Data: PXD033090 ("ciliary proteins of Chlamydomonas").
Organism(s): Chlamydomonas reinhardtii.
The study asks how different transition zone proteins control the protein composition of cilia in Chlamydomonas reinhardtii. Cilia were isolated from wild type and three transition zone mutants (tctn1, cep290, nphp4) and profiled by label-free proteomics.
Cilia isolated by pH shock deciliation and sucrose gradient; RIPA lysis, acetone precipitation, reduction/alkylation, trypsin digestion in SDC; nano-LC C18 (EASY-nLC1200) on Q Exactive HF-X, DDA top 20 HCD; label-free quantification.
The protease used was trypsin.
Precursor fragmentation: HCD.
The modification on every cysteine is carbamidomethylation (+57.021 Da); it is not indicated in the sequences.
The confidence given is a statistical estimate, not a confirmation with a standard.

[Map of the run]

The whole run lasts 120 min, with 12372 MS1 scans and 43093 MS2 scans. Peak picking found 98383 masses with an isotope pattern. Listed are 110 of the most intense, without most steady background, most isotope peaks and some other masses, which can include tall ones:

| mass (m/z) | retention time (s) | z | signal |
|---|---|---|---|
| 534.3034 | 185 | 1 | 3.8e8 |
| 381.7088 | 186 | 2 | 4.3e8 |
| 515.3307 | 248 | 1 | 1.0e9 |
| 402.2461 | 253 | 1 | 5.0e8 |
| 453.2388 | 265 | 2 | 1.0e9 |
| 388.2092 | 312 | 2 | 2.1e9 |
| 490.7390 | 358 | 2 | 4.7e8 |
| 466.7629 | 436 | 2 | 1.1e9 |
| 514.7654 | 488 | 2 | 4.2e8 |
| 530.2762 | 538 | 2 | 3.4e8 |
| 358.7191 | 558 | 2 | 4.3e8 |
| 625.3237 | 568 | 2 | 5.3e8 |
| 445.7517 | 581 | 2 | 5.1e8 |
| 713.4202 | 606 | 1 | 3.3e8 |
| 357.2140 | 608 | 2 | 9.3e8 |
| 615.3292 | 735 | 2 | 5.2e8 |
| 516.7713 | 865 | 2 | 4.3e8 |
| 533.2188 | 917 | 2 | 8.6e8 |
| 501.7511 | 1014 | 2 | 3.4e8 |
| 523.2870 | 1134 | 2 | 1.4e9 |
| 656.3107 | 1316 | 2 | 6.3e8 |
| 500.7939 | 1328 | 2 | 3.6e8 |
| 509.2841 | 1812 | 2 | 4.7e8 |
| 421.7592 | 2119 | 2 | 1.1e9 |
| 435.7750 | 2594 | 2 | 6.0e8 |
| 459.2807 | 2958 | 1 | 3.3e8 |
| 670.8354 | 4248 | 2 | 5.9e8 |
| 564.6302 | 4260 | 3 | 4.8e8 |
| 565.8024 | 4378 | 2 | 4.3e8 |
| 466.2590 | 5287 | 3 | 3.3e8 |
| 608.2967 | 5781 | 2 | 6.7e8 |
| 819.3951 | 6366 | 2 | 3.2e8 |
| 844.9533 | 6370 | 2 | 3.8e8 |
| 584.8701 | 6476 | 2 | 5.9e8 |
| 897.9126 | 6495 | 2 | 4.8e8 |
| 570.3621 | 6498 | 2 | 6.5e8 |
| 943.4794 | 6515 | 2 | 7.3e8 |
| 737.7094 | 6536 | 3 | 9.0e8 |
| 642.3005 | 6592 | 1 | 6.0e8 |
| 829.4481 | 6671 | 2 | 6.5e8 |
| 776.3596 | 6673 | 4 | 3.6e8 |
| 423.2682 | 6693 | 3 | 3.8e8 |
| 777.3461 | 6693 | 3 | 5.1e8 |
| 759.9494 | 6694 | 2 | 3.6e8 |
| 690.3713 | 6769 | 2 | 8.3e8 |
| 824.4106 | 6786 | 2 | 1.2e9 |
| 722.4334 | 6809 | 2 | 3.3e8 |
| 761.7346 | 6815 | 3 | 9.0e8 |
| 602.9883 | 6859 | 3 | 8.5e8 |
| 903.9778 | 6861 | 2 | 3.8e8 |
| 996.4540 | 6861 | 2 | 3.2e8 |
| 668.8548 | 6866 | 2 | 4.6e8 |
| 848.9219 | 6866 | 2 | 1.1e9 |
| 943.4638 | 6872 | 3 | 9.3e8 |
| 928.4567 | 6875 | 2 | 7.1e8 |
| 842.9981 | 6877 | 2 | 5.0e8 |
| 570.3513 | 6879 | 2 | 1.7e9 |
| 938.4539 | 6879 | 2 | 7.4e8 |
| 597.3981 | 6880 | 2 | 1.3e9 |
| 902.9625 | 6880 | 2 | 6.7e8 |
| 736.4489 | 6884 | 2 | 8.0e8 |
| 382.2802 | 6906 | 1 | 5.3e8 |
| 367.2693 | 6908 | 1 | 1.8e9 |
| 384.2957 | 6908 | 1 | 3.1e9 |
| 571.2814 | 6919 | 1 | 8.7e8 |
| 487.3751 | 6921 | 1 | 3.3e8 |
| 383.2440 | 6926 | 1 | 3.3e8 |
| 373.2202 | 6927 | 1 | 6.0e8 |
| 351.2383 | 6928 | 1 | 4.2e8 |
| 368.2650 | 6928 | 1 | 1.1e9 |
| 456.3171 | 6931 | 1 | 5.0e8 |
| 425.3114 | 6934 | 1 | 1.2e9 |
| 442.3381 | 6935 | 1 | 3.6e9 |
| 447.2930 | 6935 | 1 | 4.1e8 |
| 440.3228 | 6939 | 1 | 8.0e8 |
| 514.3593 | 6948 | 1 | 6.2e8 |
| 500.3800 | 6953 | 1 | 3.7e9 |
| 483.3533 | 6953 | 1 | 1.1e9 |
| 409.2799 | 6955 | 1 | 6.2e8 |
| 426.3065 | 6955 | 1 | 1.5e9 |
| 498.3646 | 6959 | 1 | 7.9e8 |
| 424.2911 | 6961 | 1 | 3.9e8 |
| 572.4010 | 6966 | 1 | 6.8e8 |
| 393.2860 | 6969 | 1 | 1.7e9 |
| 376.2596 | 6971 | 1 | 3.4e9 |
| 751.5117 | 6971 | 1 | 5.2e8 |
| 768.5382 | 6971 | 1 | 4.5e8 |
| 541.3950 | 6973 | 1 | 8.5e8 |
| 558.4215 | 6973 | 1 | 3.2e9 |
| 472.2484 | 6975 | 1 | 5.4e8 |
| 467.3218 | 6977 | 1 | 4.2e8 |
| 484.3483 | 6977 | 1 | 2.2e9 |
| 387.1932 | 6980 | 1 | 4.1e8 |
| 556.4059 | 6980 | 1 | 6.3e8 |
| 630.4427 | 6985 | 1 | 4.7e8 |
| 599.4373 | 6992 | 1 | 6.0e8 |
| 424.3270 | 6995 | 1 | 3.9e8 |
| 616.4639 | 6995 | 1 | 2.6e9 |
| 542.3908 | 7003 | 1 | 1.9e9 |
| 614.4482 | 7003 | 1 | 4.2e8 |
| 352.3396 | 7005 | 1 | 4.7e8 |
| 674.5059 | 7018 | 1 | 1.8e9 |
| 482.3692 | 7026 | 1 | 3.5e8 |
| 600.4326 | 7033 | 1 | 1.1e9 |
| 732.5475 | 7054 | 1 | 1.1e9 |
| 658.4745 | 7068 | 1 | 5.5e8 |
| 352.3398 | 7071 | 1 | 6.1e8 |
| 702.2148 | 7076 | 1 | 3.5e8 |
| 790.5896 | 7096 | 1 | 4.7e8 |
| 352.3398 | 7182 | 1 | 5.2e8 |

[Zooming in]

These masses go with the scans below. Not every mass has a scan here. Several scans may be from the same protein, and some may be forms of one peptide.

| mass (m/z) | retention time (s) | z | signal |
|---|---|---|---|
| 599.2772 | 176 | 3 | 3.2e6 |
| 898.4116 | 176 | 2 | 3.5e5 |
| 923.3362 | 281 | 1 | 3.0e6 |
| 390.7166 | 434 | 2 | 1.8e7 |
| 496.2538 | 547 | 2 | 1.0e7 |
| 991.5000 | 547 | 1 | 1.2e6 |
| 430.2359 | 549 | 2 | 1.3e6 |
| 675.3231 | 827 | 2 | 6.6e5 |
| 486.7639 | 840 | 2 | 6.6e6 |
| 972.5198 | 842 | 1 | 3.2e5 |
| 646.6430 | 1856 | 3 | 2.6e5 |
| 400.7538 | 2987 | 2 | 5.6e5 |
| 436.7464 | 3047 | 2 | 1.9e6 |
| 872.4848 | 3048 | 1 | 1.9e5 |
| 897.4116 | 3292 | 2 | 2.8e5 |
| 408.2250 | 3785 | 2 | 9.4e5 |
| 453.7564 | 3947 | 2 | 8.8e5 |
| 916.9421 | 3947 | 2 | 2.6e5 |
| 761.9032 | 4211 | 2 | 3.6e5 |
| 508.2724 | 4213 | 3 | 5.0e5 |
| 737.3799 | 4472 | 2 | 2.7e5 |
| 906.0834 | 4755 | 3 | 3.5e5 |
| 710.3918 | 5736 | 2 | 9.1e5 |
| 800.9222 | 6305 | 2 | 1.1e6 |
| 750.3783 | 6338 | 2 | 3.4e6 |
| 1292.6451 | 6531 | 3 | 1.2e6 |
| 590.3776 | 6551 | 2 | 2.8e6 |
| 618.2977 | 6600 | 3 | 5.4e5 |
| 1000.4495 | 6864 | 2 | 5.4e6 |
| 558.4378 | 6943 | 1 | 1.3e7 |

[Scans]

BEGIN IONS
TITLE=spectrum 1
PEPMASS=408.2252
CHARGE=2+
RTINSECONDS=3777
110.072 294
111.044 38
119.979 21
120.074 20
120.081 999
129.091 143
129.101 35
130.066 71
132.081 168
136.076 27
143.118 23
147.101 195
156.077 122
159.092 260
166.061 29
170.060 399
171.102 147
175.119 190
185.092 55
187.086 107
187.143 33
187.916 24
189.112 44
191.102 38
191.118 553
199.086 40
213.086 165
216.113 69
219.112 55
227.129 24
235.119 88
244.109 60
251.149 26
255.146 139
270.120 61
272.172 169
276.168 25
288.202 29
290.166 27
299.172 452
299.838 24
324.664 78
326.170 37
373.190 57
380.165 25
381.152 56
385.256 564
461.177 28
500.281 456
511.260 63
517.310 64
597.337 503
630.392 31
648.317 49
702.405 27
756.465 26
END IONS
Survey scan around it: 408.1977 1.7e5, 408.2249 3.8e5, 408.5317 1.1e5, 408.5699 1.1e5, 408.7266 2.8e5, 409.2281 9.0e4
Interpretation: AFPDLPR
P(correct): 0.98
Lower-ranked matches: none found
Explained peaks: 175.119 -> y1, 272.172 -> y2, 385.256 -> y3, 500.281 -> y4, 597.337 -> y5, 299.172 -> y5++, 219.112 -> b2, 255.146 -> y2-NH3, 290.166 -> y5-H2O++, 191.118 -> a2, 185.092 -> int PD-CO, 213.086 -> int PD, 326.170 -> int PDL, 120.081 -> F immonium

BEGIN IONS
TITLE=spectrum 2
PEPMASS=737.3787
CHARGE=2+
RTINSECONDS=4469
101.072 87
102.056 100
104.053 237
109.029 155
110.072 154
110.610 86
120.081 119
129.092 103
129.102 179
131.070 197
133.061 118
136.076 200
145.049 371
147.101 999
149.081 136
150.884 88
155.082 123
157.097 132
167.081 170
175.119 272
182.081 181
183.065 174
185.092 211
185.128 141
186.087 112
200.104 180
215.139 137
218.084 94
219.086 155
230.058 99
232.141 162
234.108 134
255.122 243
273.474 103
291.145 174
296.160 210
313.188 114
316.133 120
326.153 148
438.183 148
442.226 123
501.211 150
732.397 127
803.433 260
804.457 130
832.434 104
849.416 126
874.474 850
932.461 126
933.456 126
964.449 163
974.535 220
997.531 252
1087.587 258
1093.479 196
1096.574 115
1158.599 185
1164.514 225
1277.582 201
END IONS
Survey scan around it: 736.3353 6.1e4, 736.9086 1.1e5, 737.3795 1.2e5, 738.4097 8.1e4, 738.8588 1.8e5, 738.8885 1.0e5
Interpretation: unknown

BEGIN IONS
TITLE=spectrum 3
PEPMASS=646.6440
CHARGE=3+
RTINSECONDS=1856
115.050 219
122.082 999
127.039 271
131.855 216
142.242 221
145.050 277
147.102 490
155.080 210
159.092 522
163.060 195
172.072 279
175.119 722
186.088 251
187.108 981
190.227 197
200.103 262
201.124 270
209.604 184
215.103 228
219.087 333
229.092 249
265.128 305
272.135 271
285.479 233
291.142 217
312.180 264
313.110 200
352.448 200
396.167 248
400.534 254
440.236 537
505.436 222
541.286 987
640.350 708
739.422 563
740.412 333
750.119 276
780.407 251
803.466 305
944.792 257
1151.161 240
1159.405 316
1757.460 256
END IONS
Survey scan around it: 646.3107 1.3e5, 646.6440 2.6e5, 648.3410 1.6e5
Interpretation: GGGGAGGAAGGGGGGGGWVVTGAHR via the M+1 peak
P(correct): 0.90
Lower-ranked matches: none found
Explained peaks: 175.119 -> y1, 312.180 -> y2, 440.236 -> y4, 541.286 -> y5, 640.350 -> y6, 739.422 -> y7, 115.050 -> b2, 172.072 -> b3, 229.092 -> b4, 396.167 -> b7-H2O, 186.088 -> int GGA, 200.103 -> int GAA, 159.092 -> W immonium

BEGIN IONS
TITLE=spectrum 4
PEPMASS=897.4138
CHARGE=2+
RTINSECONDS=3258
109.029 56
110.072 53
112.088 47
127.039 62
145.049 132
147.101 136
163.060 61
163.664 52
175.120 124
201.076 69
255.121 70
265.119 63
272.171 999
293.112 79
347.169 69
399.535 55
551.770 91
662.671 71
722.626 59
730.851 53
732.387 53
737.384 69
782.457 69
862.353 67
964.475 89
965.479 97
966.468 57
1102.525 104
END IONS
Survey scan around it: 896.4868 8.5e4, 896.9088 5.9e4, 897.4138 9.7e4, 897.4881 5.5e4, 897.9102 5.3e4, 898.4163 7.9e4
Interpretation: unidentified

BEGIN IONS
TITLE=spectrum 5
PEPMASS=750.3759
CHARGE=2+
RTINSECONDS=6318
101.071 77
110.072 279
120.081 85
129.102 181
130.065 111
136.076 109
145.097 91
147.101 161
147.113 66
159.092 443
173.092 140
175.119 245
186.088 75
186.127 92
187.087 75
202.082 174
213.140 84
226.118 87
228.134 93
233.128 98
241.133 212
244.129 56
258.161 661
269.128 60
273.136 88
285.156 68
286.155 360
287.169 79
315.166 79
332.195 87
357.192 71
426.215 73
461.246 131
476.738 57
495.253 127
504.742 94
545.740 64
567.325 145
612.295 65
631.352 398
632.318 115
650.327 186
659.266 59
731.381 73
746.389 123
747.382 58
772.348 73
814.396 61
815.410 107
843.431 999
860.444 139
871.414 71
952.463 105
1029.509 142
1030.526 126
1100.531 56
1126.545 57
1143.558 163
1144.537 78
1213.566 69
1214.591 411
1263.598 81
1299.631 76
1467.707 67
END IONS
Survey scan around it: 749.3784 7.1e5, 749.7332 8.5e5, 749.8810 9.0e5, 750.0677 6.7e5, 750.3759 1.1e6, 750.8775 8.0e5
Interpretation: WVANWPDAVGQTR
P(correct): 0.99
Lower-ranked matches: none found
Explained peaks: 175.119 -> y1, 461.246 -> y4, 631.352 -> y6, 843.431 -> y8, 1029.509 -> y9, 1143.558 -> y10, 1214.591 -> y11, 286.155 -> b2, 357.192 -> b3, 258.161 -> a2, 186.088 -> int AN, 228.134 -> int AVG, 285.156 -> int VAN, 101.071 -> Q immonium, 159.092 -> W immonium

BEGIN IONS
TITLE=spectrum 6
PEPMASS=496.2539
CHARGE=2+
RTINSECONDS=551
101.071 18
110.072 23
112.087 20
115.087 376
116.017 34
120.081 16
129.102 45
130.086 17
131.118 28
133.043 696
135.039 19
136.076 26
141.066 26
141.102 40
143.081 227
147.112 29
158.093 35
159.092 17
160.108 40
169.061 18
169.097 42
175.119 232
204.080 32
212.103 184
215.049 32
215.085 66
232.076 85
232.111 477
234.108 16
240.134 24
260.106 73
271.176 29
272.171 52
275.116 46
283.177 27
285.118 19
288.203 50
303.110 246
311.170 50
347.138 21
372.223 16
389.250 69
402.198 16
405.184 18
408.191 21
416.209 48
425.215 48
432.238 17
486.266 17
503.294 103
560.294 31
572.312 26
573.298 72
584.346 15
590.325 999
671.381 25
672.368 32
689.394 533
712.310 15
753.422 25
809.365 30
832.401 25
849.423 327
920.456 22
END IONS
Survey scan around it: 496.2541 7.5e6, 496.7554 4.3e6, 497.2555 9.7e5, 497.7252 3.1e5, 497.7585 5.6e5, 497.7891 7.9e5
Interpretation: AACVSNTIR
P(correct): 0.99
Lower-ranked matches: none found
Explained peaks: 175.119 -> y1, 288.203 -> y2, 389.250 -> y3, 503.294 -> y4, 590.325 -> y5, 689.394 -> y6, 849.423 -> y7, 425.215 -> y7++, 920.456 -> y8, 143.081 -> b2, 303.110 -> b3, 158.093 -> y1-NH3, 271.176 -> y2-NH3, 372.223 -> y3-NH3, 486.266 -> y4-NH3, 572.312 -> y5-H2O, 573.298 -> y5-NH3, 671.381 -> y6-H2O, 672.368 -> y6-NH3, 832.401 -> y7-NH3, 416.209 -> y7-H2O++, 115.087 -> a2, 275.116 -> a3, 204.080 -> int AC-CO, 232.076 -> int AC, 232.111 -> int CV-CO, 260.106 -> int CV, 347.138 -> int CVS, 402.198 -> int VSNT, 112.087 -> R-NH3 immonium, 133.043 -> C(cam) immonium

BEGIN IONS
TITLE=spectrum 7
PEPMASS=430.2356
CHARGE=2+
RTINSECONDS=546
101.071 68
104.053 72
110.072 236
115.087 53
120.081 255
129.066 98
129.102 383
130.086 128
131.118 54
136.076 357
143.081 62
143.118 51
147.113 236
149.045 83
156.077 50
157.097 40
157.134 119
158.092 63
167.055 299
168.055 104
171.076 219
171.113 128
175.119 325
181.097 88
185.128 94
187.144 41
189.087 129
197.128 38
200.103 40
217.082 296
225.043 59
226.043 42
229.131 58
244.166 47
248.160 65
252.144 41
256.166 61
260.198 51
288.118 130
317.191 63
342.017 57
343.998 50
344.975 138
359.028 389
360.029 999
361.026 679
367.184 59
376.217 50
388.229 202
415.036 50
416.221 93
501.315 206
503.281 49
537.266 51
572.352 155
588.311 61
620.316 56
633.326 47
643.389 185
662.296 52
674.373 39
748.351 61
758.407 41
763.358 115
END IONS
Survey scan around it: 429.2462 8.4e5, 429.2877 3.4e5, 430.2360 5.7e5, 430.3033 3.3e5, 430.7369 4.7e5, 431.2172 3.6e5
Interpretation: TDAALAAAR
P(correct): 0.99
Lower-ranked matches: none found
Explained peaks: 175.119 -> y1, 317.191 -> y3, 388.229 -> y4, 501.315 -> y5, 572.352 -> y6, 643.389 -> y7, 758.407 -> y8, 217.082 -> b2, 288.118 -> b3, 158.092 -> y1-NH3, 229.131 -> y2-NH3, 189.087 -> a2, 256.166 -> int AAL

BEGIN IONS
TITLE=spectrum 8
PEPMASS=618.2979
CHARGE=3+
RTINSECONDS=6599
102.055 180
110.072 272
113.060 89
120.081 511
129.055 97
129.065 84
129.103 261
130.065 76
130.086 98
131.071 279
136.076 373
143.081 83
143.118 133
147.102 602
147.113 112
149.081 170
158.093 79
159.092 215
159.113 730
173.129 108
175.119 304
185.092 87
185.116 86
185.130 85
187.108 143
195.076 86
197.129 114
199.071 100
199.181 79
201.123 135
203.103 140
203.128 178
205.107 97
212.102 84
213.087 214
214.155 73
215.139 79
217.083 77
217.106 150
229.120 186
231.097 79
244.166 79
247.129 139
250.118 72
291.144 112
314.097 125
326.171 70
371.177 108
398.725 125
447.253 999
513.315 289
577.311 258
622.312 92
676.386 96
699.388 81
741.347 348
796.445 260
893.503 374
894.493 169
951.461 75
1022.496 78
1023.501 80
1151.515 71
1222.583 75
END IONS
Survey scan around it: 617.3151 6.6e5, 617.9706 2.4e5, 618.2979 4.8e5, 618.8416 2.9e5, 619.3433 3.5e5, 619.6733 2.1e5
Interpretation: SVDSELAEASELHFYR
P(correct): 0.90
Lower-ranked matches: none found
Explained peaks: 175.119 -> y1, 622.312 -> y4, 951.461 -> y7, 1022.496 -> y8, 1222.583 -> y10, 187.108 -> b2, 158.093 -> y1-NH3, 159.113 -> a2, 102.055 -> E immonium, 110.072 -> H immonium, 120.081 -> F immonium, 136.076 -> Y immonium, 1023.501 -> y8 13C

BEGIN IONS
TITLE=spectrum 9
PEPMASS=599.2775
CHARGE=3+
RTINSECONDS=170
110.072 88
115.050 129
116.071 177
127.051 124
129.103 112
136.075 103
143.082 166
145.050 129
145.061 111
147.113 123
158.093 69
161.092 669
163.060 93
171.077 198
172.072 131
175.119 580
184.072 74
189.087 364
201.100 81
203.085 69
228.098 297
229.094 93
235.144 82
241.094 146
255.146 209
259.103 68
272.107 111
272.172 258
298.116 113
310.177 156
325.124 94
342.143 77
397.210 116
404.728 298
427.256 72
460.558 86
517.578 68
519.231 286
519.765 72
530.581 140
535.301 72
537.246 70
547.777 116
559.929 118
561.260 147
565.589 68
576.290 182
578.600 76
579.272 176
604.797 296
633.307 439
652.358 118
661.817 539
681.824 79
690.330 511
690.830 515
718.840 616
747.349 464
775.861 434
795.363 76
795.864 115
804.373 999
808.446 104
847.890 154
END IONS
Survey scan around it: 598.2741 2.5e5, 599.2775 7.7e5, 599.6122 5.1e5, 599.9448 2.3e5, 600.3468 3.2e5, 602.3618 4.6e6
Interpretation: TSGGGGGGGGGGGGDRPVSGHR
P(correct): 0.99
Lower-ranked matches: none found
Explained peaks: 175.119 -> y1, 652.358 -> y6, 808.446 -> y7, 404.728 -> y7++, 547.777 -> y11++, 576.290 -> y12++, 604.797 -> y13++, 633.307 -> y14++, 661.817 -> y15++, 690.330 -> y16++, 718.840 -> y17++, 747.349 -> y18++, 775.861 -> y19++, 517.578 -> y19+++, 804.373 -> y20++, 847.890 -> y21++, 189.087 -> b2, 158.093 -> y1-NH3, 681.824 -> y16-NH3++, 795.363 -> y20-H2O++, 795.864 -> y20-NH3++, 171.077 -> b2-H2O, 228.098 -> b3-H2O, 342.143 -> b5-H2O, 161.092 -> a2, 115.050 -> int GG, 127.051 -> int SG-H2O, 145.061 -> int SG, 172.072 -> int GGG, 229.094 -> int GGGG, 259.103 -> int SGGG, 110.072 -> H immonium, 690.830 -> y16++ 13C

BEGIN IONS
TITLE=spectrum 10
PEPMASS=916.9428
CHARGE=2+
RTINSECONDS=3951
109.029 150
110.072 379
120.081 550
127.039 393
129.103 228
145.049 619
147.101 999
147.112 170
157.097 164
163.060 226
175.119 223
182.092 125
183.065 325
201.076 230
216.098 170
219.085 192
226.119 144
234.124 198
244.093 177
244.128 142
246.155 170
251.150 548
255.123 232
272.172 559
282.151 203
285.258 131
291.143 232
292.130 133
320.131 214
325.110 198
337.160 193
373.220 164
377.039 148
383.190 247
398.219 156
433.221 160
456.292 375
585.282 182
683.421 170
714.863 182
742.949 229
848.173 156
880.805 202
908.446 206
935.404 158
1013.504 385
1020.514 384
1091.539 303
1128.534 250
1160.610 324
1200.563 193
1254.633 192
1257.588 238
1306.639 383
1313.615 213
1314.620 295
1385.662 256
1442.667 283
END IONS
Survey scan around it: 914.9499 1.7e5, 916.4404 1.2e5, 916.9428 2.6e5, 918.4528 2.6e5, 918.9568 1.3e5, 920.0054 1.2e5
Interpretation: GVSFGAGGADGGGGGGGAGLTPR via the M+1 peak
P(correct): 0.90
Lower-ranked matches: none found
Explained peaks: 175.119 -> y1, 272.172 -> y2, 373.220 -> y3, 1013.504 -> y13, 1128.534 -> y14, 1313.615 -> y17, 157.097 -> b2, 244.128 -> b3, 226.119 -> b3-H2O, 129.103 -> a2, 244.093 -> int GAD, 292.130 -> int SFG, 120.081 -> F immonium, 1314.620 -> y17 13C

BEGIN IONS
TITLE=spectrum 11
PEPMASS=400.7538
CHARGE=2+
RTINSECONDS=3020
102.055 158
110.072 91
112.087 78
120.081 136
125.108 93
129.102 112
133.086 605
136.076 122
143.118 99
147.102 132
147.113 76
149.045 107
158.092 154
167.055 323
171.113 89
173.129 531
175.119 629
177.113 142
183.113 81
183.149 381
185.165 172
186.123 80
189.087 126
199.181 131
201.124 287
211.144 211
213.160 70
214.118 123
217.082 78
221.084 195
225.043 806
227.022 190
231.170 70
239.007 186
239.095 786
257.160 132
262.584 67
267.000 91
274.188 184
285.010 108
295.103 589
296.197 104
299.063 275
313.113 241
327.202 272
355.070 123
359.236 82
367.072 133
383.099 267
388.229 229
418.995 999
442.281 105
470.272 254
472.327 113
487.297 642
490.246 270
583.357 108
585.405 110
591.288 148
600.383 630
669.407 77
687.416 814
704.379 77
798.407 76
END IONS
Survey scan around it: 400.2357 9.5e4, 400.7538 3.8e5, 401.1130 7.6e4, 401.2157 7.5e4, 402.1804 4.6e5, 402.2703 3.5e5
Interpretation: LSLVNVR
P(correct): 0.98
Lower-ranked matches: none found
Explained peaks: 175.119 -> y1, 274.188 -> y2, 388.229 -> y3, 487.297 -> y4, 600.383 -> y5, 687.416 -> y6, 201.124 -> b2, 158.092 -> y1-NH3, 257.160 -> y2-NH3, 470.272 -> y4-NH3, 583.357 -> y5-NH3, 669.407 -> y6-H2O, 183.113 -> b2-H2O, 296.197 -> b3-H2O, 173.129 -> a2, 327.202 -> int LVN, 112.087 -> R-NH3 immonium

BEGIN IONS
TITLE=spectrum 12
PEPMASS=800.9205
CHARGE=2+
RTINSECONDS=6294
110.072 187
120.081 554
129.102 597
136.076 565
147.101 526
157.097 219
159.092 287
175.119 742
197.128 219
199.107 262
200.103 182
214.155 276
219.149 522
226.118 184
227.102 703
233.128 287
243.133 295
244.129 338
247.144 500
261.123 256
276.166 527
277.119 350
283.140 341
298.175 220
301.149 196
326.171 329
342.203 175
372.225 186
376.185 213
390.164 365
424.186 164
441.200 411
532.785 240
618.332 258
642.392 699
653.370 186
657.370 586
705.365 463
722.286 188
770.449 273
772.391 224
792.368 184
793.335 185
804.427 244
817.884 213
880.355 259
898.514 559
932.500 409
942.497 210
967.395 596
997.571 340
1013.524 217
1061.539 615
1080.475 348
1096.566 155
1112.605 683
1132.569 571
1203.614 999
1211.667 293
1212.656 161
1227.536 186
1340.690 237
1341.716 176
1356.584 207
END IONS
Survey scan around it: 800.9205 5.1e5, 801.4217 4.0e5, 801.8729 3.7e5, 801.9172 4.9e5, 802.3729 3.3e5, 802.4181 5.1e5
Interpretation: YPEVDVQQPLSVAR
P(correct): 0.99
Lower-ranked matches: none found
Explained peaks: 175.119 -> y1, 642.392 -> y6, 770.449 -> y7, 898.514 -> y8, 997.571 -> y9, 1112.605 -> y10, 1211.667 -> y11, 1340.690 -> y12, 261.123 -> b2, 390.164 -> b3, 233.128 -> a2, 298.175 -> int PLS, 326.171 -> int PEV, 441.200 -> int PEVD, 136.076 -> Y immonium
Apparently also in the isolation window: GVSGVAAEQVSGSLWR [z=2] - 157.097 -> b2, 244.129 -> b3, 301.149 -> b4, 618.332 -> y5, 705.365 -> y6, 1061.539 -> y9, 1132.569 -> y10, 1203.614 -> y11

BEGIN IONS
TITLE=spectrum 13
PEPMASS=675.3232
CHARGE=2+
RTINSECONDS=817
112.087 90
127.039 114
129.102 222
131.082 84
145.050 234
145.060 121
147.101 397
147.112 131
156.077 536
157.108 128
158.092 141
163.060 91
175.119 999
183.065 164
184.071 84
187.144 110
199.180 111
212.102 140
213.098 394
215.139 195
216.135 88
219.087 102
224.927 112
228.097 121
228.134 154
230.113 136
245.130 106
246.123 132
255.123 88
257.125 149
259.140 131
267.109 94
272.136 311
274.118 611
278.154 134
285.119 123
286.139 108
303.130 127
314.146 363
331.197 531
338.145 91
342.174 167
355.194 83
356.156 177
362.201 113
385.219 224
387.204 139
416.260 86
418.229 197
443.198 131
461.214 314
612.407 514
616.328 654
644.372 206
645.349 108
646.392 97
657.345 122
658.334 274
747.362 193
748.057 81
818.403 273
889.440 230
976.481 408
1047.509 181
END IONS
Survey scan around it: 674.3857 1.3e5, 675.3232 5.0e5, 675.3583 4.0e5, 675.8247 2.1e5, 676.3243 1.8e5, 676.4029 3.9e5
Interpretation: GSGTASAAMPTSPSK
P(correct): 0.99
Lower-ranked matches: none found
Explained peaks: 147.112 -> y1, 331.197 -> y3, 418.229 -> y4, 616.328 -> y6, 747.362 -> y7, 818.403 -> y8, 889.440 -> y9, 976.481 -> y10, 1047.509 -> y11, 145.060 -> b2, 303.130 -> b4, 129.102 -> y1-H2O, 216.135 -> y2-H2O, 184.071 -> b3-H2O, 285.119 -> b4-H2O, 356.156 -> b5-H2O, 212.102 -> int GTA-H2O, 230.113 -> int GTA, 286.139 -> int PTS

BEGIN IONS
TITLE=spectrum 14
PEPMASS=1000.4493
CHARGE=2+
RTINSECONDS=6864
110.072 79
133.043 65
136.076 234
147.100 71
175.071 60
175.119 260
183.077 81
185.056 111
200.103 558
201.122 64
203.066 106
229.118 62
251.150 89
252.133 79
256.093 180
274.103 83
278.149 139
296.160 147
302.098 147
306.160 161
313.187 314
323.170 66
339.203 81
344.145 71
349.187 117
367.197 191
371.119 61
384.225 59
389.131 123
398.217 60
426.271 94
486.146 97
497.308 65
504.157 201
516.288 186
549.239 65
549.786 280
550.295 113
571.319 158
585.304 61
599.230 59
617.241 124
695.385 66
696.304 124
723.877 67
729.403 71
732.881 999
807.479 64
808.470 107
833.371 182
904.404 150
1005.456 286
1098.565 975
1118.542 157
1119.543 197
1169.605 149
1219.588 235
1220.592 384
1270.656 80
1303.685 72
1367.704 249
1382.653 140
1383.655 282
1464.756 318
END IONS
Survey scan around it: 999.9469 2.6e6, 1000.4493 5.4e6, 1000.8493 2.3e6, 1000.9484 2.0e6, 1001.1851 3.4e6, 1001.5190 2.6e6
Interpretation: none found

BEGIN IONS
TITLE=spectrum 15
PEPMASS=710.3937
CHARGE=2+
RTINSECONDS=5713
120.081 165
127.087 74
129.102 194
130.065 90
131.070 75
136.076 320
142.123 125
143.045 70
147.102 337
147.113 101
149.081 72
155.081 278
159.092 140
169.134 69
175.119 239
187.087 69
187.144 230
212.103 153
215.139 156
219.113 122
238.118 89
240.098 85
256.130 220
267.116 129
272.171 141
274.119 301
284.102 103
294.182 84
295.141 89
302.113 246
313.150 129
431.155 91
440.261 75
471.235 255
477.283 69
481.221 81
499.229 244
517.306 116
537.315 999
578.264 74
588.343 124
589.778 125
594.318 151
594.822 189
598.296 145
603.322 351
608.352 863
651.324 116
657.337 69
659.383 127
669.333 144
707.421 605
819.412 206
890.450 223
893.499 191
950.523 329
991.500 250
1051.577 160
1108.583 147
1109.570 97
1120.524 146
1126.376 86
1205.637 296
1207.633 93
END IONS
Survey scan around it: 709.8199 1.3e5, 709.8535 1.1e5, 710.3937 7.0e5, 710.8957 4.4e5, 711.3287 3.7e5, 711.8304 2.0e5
Interpretation: LTPGTGWVAPPAPR
P(correct): 0.99
Lower-ranked matches: none found
Explained peaks: 175.119 -> y1, 272.171 -> y2, 440.261 -> y4, 537.315 -> y5, 608.352 -> y6, 707.421 -> y7, 893.499 -> y8, 950.523 -> y9, 1051.577 -> y10, 1108.583 -> y11, 1205.637 -> y12, 603.322 -> y12++, 215.139 -> b2, 594.318 -> y12-H2O++, 294.182 -> b3-H2O, 187.144 -> a2, 127.087 -> int PG-CO, 155.081 -> int PG, 238.118 -> int TPG-H2O, 256.130 -> int TPG, 313.150 -> int PGTG, 499.229 -> int PGTGW, 598.296 -> int PGTGWV, 159.092 -> W immonium, 594.822 -> y12-H2O++ 13C

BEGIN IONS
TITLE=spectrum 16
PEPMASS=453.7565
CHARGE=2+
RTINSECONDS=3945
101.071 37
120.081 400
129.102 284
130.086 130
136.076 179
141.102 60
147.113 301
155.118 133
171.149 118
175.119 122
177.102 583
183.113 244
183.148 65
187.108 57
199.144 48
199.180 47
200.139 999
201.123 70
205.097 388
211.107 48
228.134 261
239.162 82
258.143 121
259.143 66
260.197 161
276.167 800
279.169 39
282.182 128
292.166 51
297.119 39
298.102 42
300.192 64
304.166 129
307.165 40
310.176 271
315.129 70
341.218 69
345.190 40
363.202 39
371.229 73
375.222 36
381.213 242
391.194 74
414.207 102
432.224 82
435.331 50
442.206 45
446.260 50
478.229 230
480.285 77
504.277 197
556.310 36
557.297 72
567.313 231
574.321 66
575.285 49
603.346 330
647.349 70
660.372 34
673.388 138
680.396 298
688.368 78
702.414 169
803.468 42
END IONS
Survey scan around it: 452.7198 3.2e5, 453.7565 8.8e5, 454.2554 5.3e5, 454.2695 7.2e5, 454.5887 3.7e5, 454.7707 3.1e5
Interpretation: GFVVLDTR
P(correct): 0.99
Lower-ranked matches: none found
Explained peaks: 175.119 -> y1, 276.167 -> y2, 391.194 -> y3, 504.277 -> y4, 603.346 -> y5, 702.414 -> y6, 205.097 -> b2, 304.166 -> b3, 259.143 -> y2-NH3, 177.102 -> a2, 120.081 -> F immonium

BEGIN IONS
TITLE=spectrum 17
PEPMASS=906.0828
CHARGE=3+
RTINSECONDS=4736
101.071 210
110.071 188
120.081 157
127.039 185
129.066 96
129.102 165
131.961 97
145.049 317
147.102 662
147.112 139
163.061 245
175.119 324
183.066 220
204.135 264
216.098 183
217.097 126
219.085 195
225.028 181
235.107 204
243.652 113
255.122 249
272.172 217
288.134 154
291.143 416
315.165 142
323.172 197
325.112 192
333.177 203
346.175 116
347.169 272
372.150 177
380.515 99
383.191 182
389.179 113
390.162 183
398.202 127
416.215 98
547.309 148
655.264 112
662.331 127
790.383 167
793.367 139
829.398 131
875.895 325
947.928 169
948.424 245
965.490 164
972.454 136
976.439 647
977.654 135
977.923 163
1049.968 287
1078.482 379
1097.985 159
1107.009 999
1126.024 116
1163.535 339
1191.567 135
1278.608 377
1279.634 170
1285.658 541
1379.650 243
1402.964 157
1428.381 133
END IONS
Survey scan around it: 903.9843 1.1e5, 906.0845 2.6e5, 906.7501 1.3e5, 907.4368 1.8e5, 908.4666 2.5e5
Interpretation: SSSGALGGFGGSGGGGGGFGGGGGSMRPTSAAR via the M+1 peak
P(correct): 0.90
Lower-ranked matches: none found
Explained peaks: 175.119 -> y1, 790.383 -> y18++, 875.895 -> y21++, 947.928 -> y23++, 976.439 -> y24++, 1049.968 -> y25++, 1078.482 -> y26++, 1107.009 -> y27++, 1163.535 -> y28++, 390.162 -> b5, 1097.985 -> y27-H2O++, 372.150 -> b5-H2O, 216.098 -> int SGA, 120.081 -> F immonium, 948.424 -> y23++ 13C

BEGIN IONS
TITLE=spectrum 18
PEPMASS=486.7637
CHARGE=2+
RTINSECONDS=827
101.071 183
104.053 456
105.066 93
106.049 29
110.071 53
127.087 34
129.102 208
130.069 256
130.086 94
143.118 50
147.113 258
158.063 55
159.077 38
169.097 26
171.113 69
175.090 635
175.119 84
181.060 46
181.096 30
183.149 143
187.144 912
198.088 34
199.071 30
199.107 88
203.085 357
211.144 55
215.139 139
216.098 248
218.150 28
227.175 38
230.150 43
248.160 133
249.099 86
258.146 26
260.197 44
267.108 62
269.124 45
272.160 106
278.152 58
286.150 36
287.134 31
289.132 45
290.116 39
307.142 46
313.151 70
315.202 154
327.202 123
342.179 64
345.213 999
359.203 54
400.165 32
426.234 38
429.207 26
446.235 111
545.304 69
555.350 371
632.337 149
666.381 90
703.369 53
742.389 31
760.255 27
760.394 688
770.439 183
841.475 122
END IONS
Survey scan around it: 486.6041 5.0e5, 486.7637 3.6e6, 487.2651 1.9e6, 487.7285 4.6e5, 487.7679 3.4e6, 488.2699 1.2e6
Interpretation: MASQPIPTK
P(correct): 0.99
Lower-ranked matches: none found
Explained peaks: 147.113 -> y1, 248.160 -> y2, 345.213 -> y3, 555.350 -> y5, 770.439 -> y7, 841.475 -> y8, 203.085 -> b2, 290.116 -> b3, 129.102 -> y1-H2O, 130.086 -> y1-NH3, 230.150 -> y2-H2O, 327.202 -> y3-H2O, 666.381 -> y6-NH3, 400.165 -> b4-H2O, 175.090 -> a2, 159.077 -> int AS, 171.113 -> int PT-CO, 181.096 -> int PT-H2O, 183.149 -> int PI-CO, 198.088 -> int SQ-H2O, 199.107 -> int PT, 211.144 -> int PI, 216.098 -> int SQ, 269.124 -> int ASQ-H2O, 287.134 -> int ASQ, 313.151 -> int SQP, 426.234 -> int SQPI, 101.071 -> Q immonium, 104.053 -> M immonium

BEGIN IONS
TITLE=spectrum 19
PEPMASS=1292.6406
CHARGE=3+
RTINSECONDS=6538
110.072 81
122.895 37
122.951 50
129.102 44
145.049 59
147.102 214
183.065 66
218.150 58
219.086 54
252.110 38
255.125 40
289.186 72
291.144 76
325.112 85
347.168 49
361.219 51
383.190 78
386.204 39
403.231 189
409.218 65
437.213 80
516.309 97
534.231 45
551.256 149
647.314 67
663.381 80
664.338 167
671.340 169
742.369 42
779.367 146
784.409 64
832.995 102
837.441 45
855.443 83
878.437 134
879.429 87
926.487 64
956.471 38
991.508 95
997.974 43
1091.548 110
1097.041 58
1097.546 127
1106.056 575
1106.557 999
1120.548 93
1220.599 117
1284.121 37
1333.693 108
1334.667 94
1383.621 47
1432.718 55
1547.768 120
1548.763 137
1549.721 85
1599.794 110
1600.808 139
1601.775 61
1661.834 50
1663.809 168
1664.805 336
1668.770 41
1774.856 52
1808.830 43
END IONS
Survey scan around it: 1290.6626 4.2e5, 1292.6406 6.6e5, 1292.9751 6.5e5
Interpretation: no reliable match

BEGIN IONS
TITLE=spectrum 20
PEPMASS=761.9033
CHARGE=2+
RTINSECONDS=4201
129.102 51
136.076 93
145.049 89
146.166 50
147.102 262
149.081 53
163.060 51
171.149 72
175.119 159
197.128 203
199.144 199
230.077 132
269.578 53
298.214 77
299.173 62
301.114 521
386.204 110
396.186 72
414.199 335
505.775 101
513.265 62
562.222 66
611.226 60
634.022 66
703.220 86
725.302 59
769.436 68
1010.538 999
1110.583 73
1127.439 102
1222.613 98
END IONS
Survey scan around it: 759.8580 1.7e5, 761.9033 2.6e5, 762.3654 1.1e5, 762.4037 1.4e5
Interpretation: DGGALVPGSALSVSHR
P(correct): 0.90
Lower-ranked matches: none found
Explained peaks: 175.119 -> y1, 769.436 -> y7, 1010.538 -> y10, 505.775 -> y10++, 230.077 -> b3, 301.114 -> b4, 414.199 -> b5, 513.265 -> b6, 396.186 -> b5-H2O, 386.204 -> a5, 197.128 -> int VP, 299.173 -> int GGAL

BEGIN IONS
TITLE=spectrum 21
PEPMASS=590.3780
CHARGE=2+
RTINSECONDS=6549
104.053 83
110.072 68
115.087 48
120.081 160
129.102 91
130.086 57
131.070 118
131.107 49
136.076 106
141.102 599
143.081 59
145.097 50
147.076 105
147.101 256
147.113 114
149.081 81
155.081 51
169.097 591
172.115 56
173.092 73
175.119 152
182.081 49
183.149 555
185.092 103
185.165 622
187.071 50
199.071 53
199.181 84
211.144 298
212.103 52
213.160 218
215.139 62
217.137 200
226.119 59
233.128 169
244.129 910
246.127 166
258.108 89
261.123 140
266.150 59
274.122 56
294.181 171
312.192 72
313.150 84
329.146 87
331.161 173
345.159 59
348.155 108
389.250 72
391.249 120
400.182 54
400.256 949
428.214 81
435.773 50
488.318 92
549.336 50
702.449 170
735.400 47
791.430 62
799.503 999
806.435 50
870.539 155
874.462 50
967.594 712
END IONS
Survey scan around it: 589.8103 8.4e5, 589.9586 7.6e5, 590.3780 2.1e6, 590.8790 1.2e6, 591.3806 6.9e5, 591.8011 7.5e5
Interpretation: IVPAPITVTLR
P(correct): 0.99
Lower-ranked matches: none found
Explained peaks: 175.119 -> y1, 389.250 -> y3, 488.318 -> y4, 702.449 -> y6, 799.503 -> y7, 400.256 -> y7++, 870.539 -> y8, 435.773 -> y8++, 967.594 -> y9, 213.160 -> b2, 391.249 -> y7-H2O++, 185.165 -> a2, 266.150 -> int PAP, 312.192 -> int PIT
Apparently also in the isolation window: CLASATADTAAADAAIFK [z=3] - 147.113 -> y1, 274.122 -> b2, 294.181 -> y2, 345.159 -> b3, 549.336 -> y5, 735.400 -> y7, 806.435 -> y8

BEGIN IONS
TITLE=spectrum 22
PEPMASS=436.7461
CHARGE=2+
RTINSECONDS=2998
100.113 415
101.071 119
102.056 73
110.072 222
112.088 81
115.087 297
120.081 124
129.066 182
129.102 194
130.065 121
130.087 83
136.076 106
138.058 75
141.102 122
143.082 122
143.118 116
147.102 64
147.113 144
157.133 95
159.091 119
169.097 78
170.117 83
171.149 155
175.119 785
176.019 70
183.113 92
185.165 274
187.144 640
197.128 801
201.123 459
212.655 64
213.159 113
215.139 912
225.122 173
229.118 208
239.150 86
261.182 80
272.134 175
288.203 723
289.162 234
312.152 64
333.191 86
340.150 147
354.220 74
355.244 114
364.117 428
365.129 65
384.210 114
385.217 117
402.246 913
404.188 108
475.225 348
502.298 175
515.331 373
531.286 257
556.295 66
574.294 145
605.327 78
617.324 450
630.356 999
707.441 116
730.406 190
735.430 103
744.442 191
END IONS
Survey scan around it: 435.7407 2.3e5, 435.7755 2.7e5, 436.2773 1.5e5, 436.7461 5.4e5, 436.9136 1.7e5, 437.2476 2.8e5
Interpretation: EIDILNR
P(correct): 0.90
Lower-ranked matches: AAIDVDLR [0.05]
The fragments do not clearly separate these candidates.
Explained peaks, assuming the first: 175.119 -> y1, 289.162 -> y2, 402.246 -> y3, 515.331 -> y4, 630.356 -> y5, 272.134 -> y2-NH3, 385.217 -> y3-NH3, 225.122 -> b2-H2O, 340.150 -> b3-H2O, 102.056 -> a1, 215.139 -> a2, 112.088 -> R-NH3 immonium

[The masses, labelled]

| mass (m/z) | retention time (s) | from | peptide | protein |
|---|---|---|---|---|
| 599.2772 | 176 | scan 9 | TSGGGGGGGGGGGGDRPVSGHR | Uncharacterized protein (A0A2K3DSB2) |
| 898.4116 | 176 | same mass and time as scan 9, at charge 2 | TSGGGGGGGGGGGGDRPVSGHR | Uncharacterized protein (A0A2K3DSB2) |
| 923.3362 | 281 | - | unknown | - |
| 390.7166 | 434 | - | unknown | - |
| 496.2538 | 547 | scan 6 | AACVSNTIR | Elongin-C (A8JCS9) |
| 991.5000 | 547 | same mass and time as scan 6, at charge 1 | AACVSNTIR | Elongin-C (A8JCS9) |
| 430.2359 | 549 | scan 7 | TDAALAAAR | Uncharacterized protein (A0A2K3E4V6) |
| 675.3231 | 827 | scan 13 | GSGTASAAMPTSPSK | Uncharacterized protein (A0A2K3E0P6) |
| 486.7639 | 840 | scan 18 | MASQPIPTK | YPTC1 |
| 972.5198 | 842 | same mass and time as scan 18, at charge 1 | MASQPIPTK | YPTC1 |
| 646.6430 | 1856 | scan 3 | GGGGAGGAAGGGGGGGGWVVTGAHR via the M+1 peak | Uncharacterized protein (A0A2K3E4V6) |
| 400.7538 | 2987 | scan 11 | LSLVNVR | Uncharacterized protein (A0A2K3E0P6) |
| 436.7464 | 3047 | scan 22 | EIDILNR | FAP172 |
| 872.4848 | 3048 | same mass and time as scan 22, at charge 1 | EIDILNR | FAP172 |
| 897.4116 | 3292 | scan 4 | unknown | - |
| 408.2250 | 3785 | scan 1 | AFPDLPR | Uncharacterized protein (A0A2K3DSB2) |
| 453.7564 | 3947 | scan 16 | GFVVLDTR | Uncharacterized protein (A0A2K3DSB2) |
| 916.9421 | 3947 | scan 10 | GVSFGAGGADGGGGGGGAGLTPR via the M+1 peak | Uncharacterized protein (A0A2K3E4V6) |
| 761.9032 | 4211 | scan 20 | DGGALVPGSALSVSHR | Uncharacterized protein (A0A2K3E0P6) |
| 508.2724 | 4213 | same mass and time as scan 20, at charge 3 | DGGALVPGSALSVSHR | Uncharacterized protein (A0A2K3E0P6) |
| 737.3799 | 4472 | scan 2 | unknown | - |
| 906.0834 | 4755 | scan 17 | SSSGALGGFGGSGGGGGGFGGGGGSMRPTSAAR via the M+1 peak | Uncharacterized protein (A0A2K3DSB2) |
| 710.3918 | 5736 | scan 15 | LTPGTGWVAPPAPR | Uncharacterized protein (A0A2K3DSB2) |
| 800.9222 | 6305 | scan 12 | YPEVDVQQPLSVAR | Uncharacterized protein (A0A2K3DSB2) |
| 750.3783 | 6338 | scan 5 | WVANWPDAVGQTR | Uncharacterized protein (A0A2K3DSB2) |
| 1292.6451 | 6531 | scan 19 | unknown | - |
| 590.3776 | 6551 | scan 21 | IVPAPITVTLR | Uncharacterized protein (A0A2K3E0P6) |
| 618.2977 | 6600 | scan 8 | SVDSELAEASELHFYR | Uncharacterized protein (A0A2K3E4V6) |
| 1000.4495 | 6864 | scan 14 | unknown | - |
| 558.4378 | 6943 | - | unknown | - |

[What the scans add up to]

- Scans 1, 5, 9, 12, 15, 16 and 17: 7 peptides of Uncharacterized protein (CHLRE_05g243801v5, A0A2K3DSB2). These scans cover residues 584-596, 691-698, 1124-1178, 1392-1398, 1410-1423 and 1759-1772 of its 1772 residues.
- Scans 3, 7, 8 and 10: 4 peptides of Uncharacterized protein (CHLRE_01g003532v5, A0A2K3E4V6). These scans cover residues 183-198, 249-273, 847-855 and 1699-1721 of its 1817 residues.
- Scans 11, 13, 20 and 21: 4 peptides of Uncharacterized protein (CHLRE_02g084150v5, A0A2K3E0P6). These scans cover residues 565-575, 1337-1343, 1902-1916 and 2465-2480 of its 3306 residues.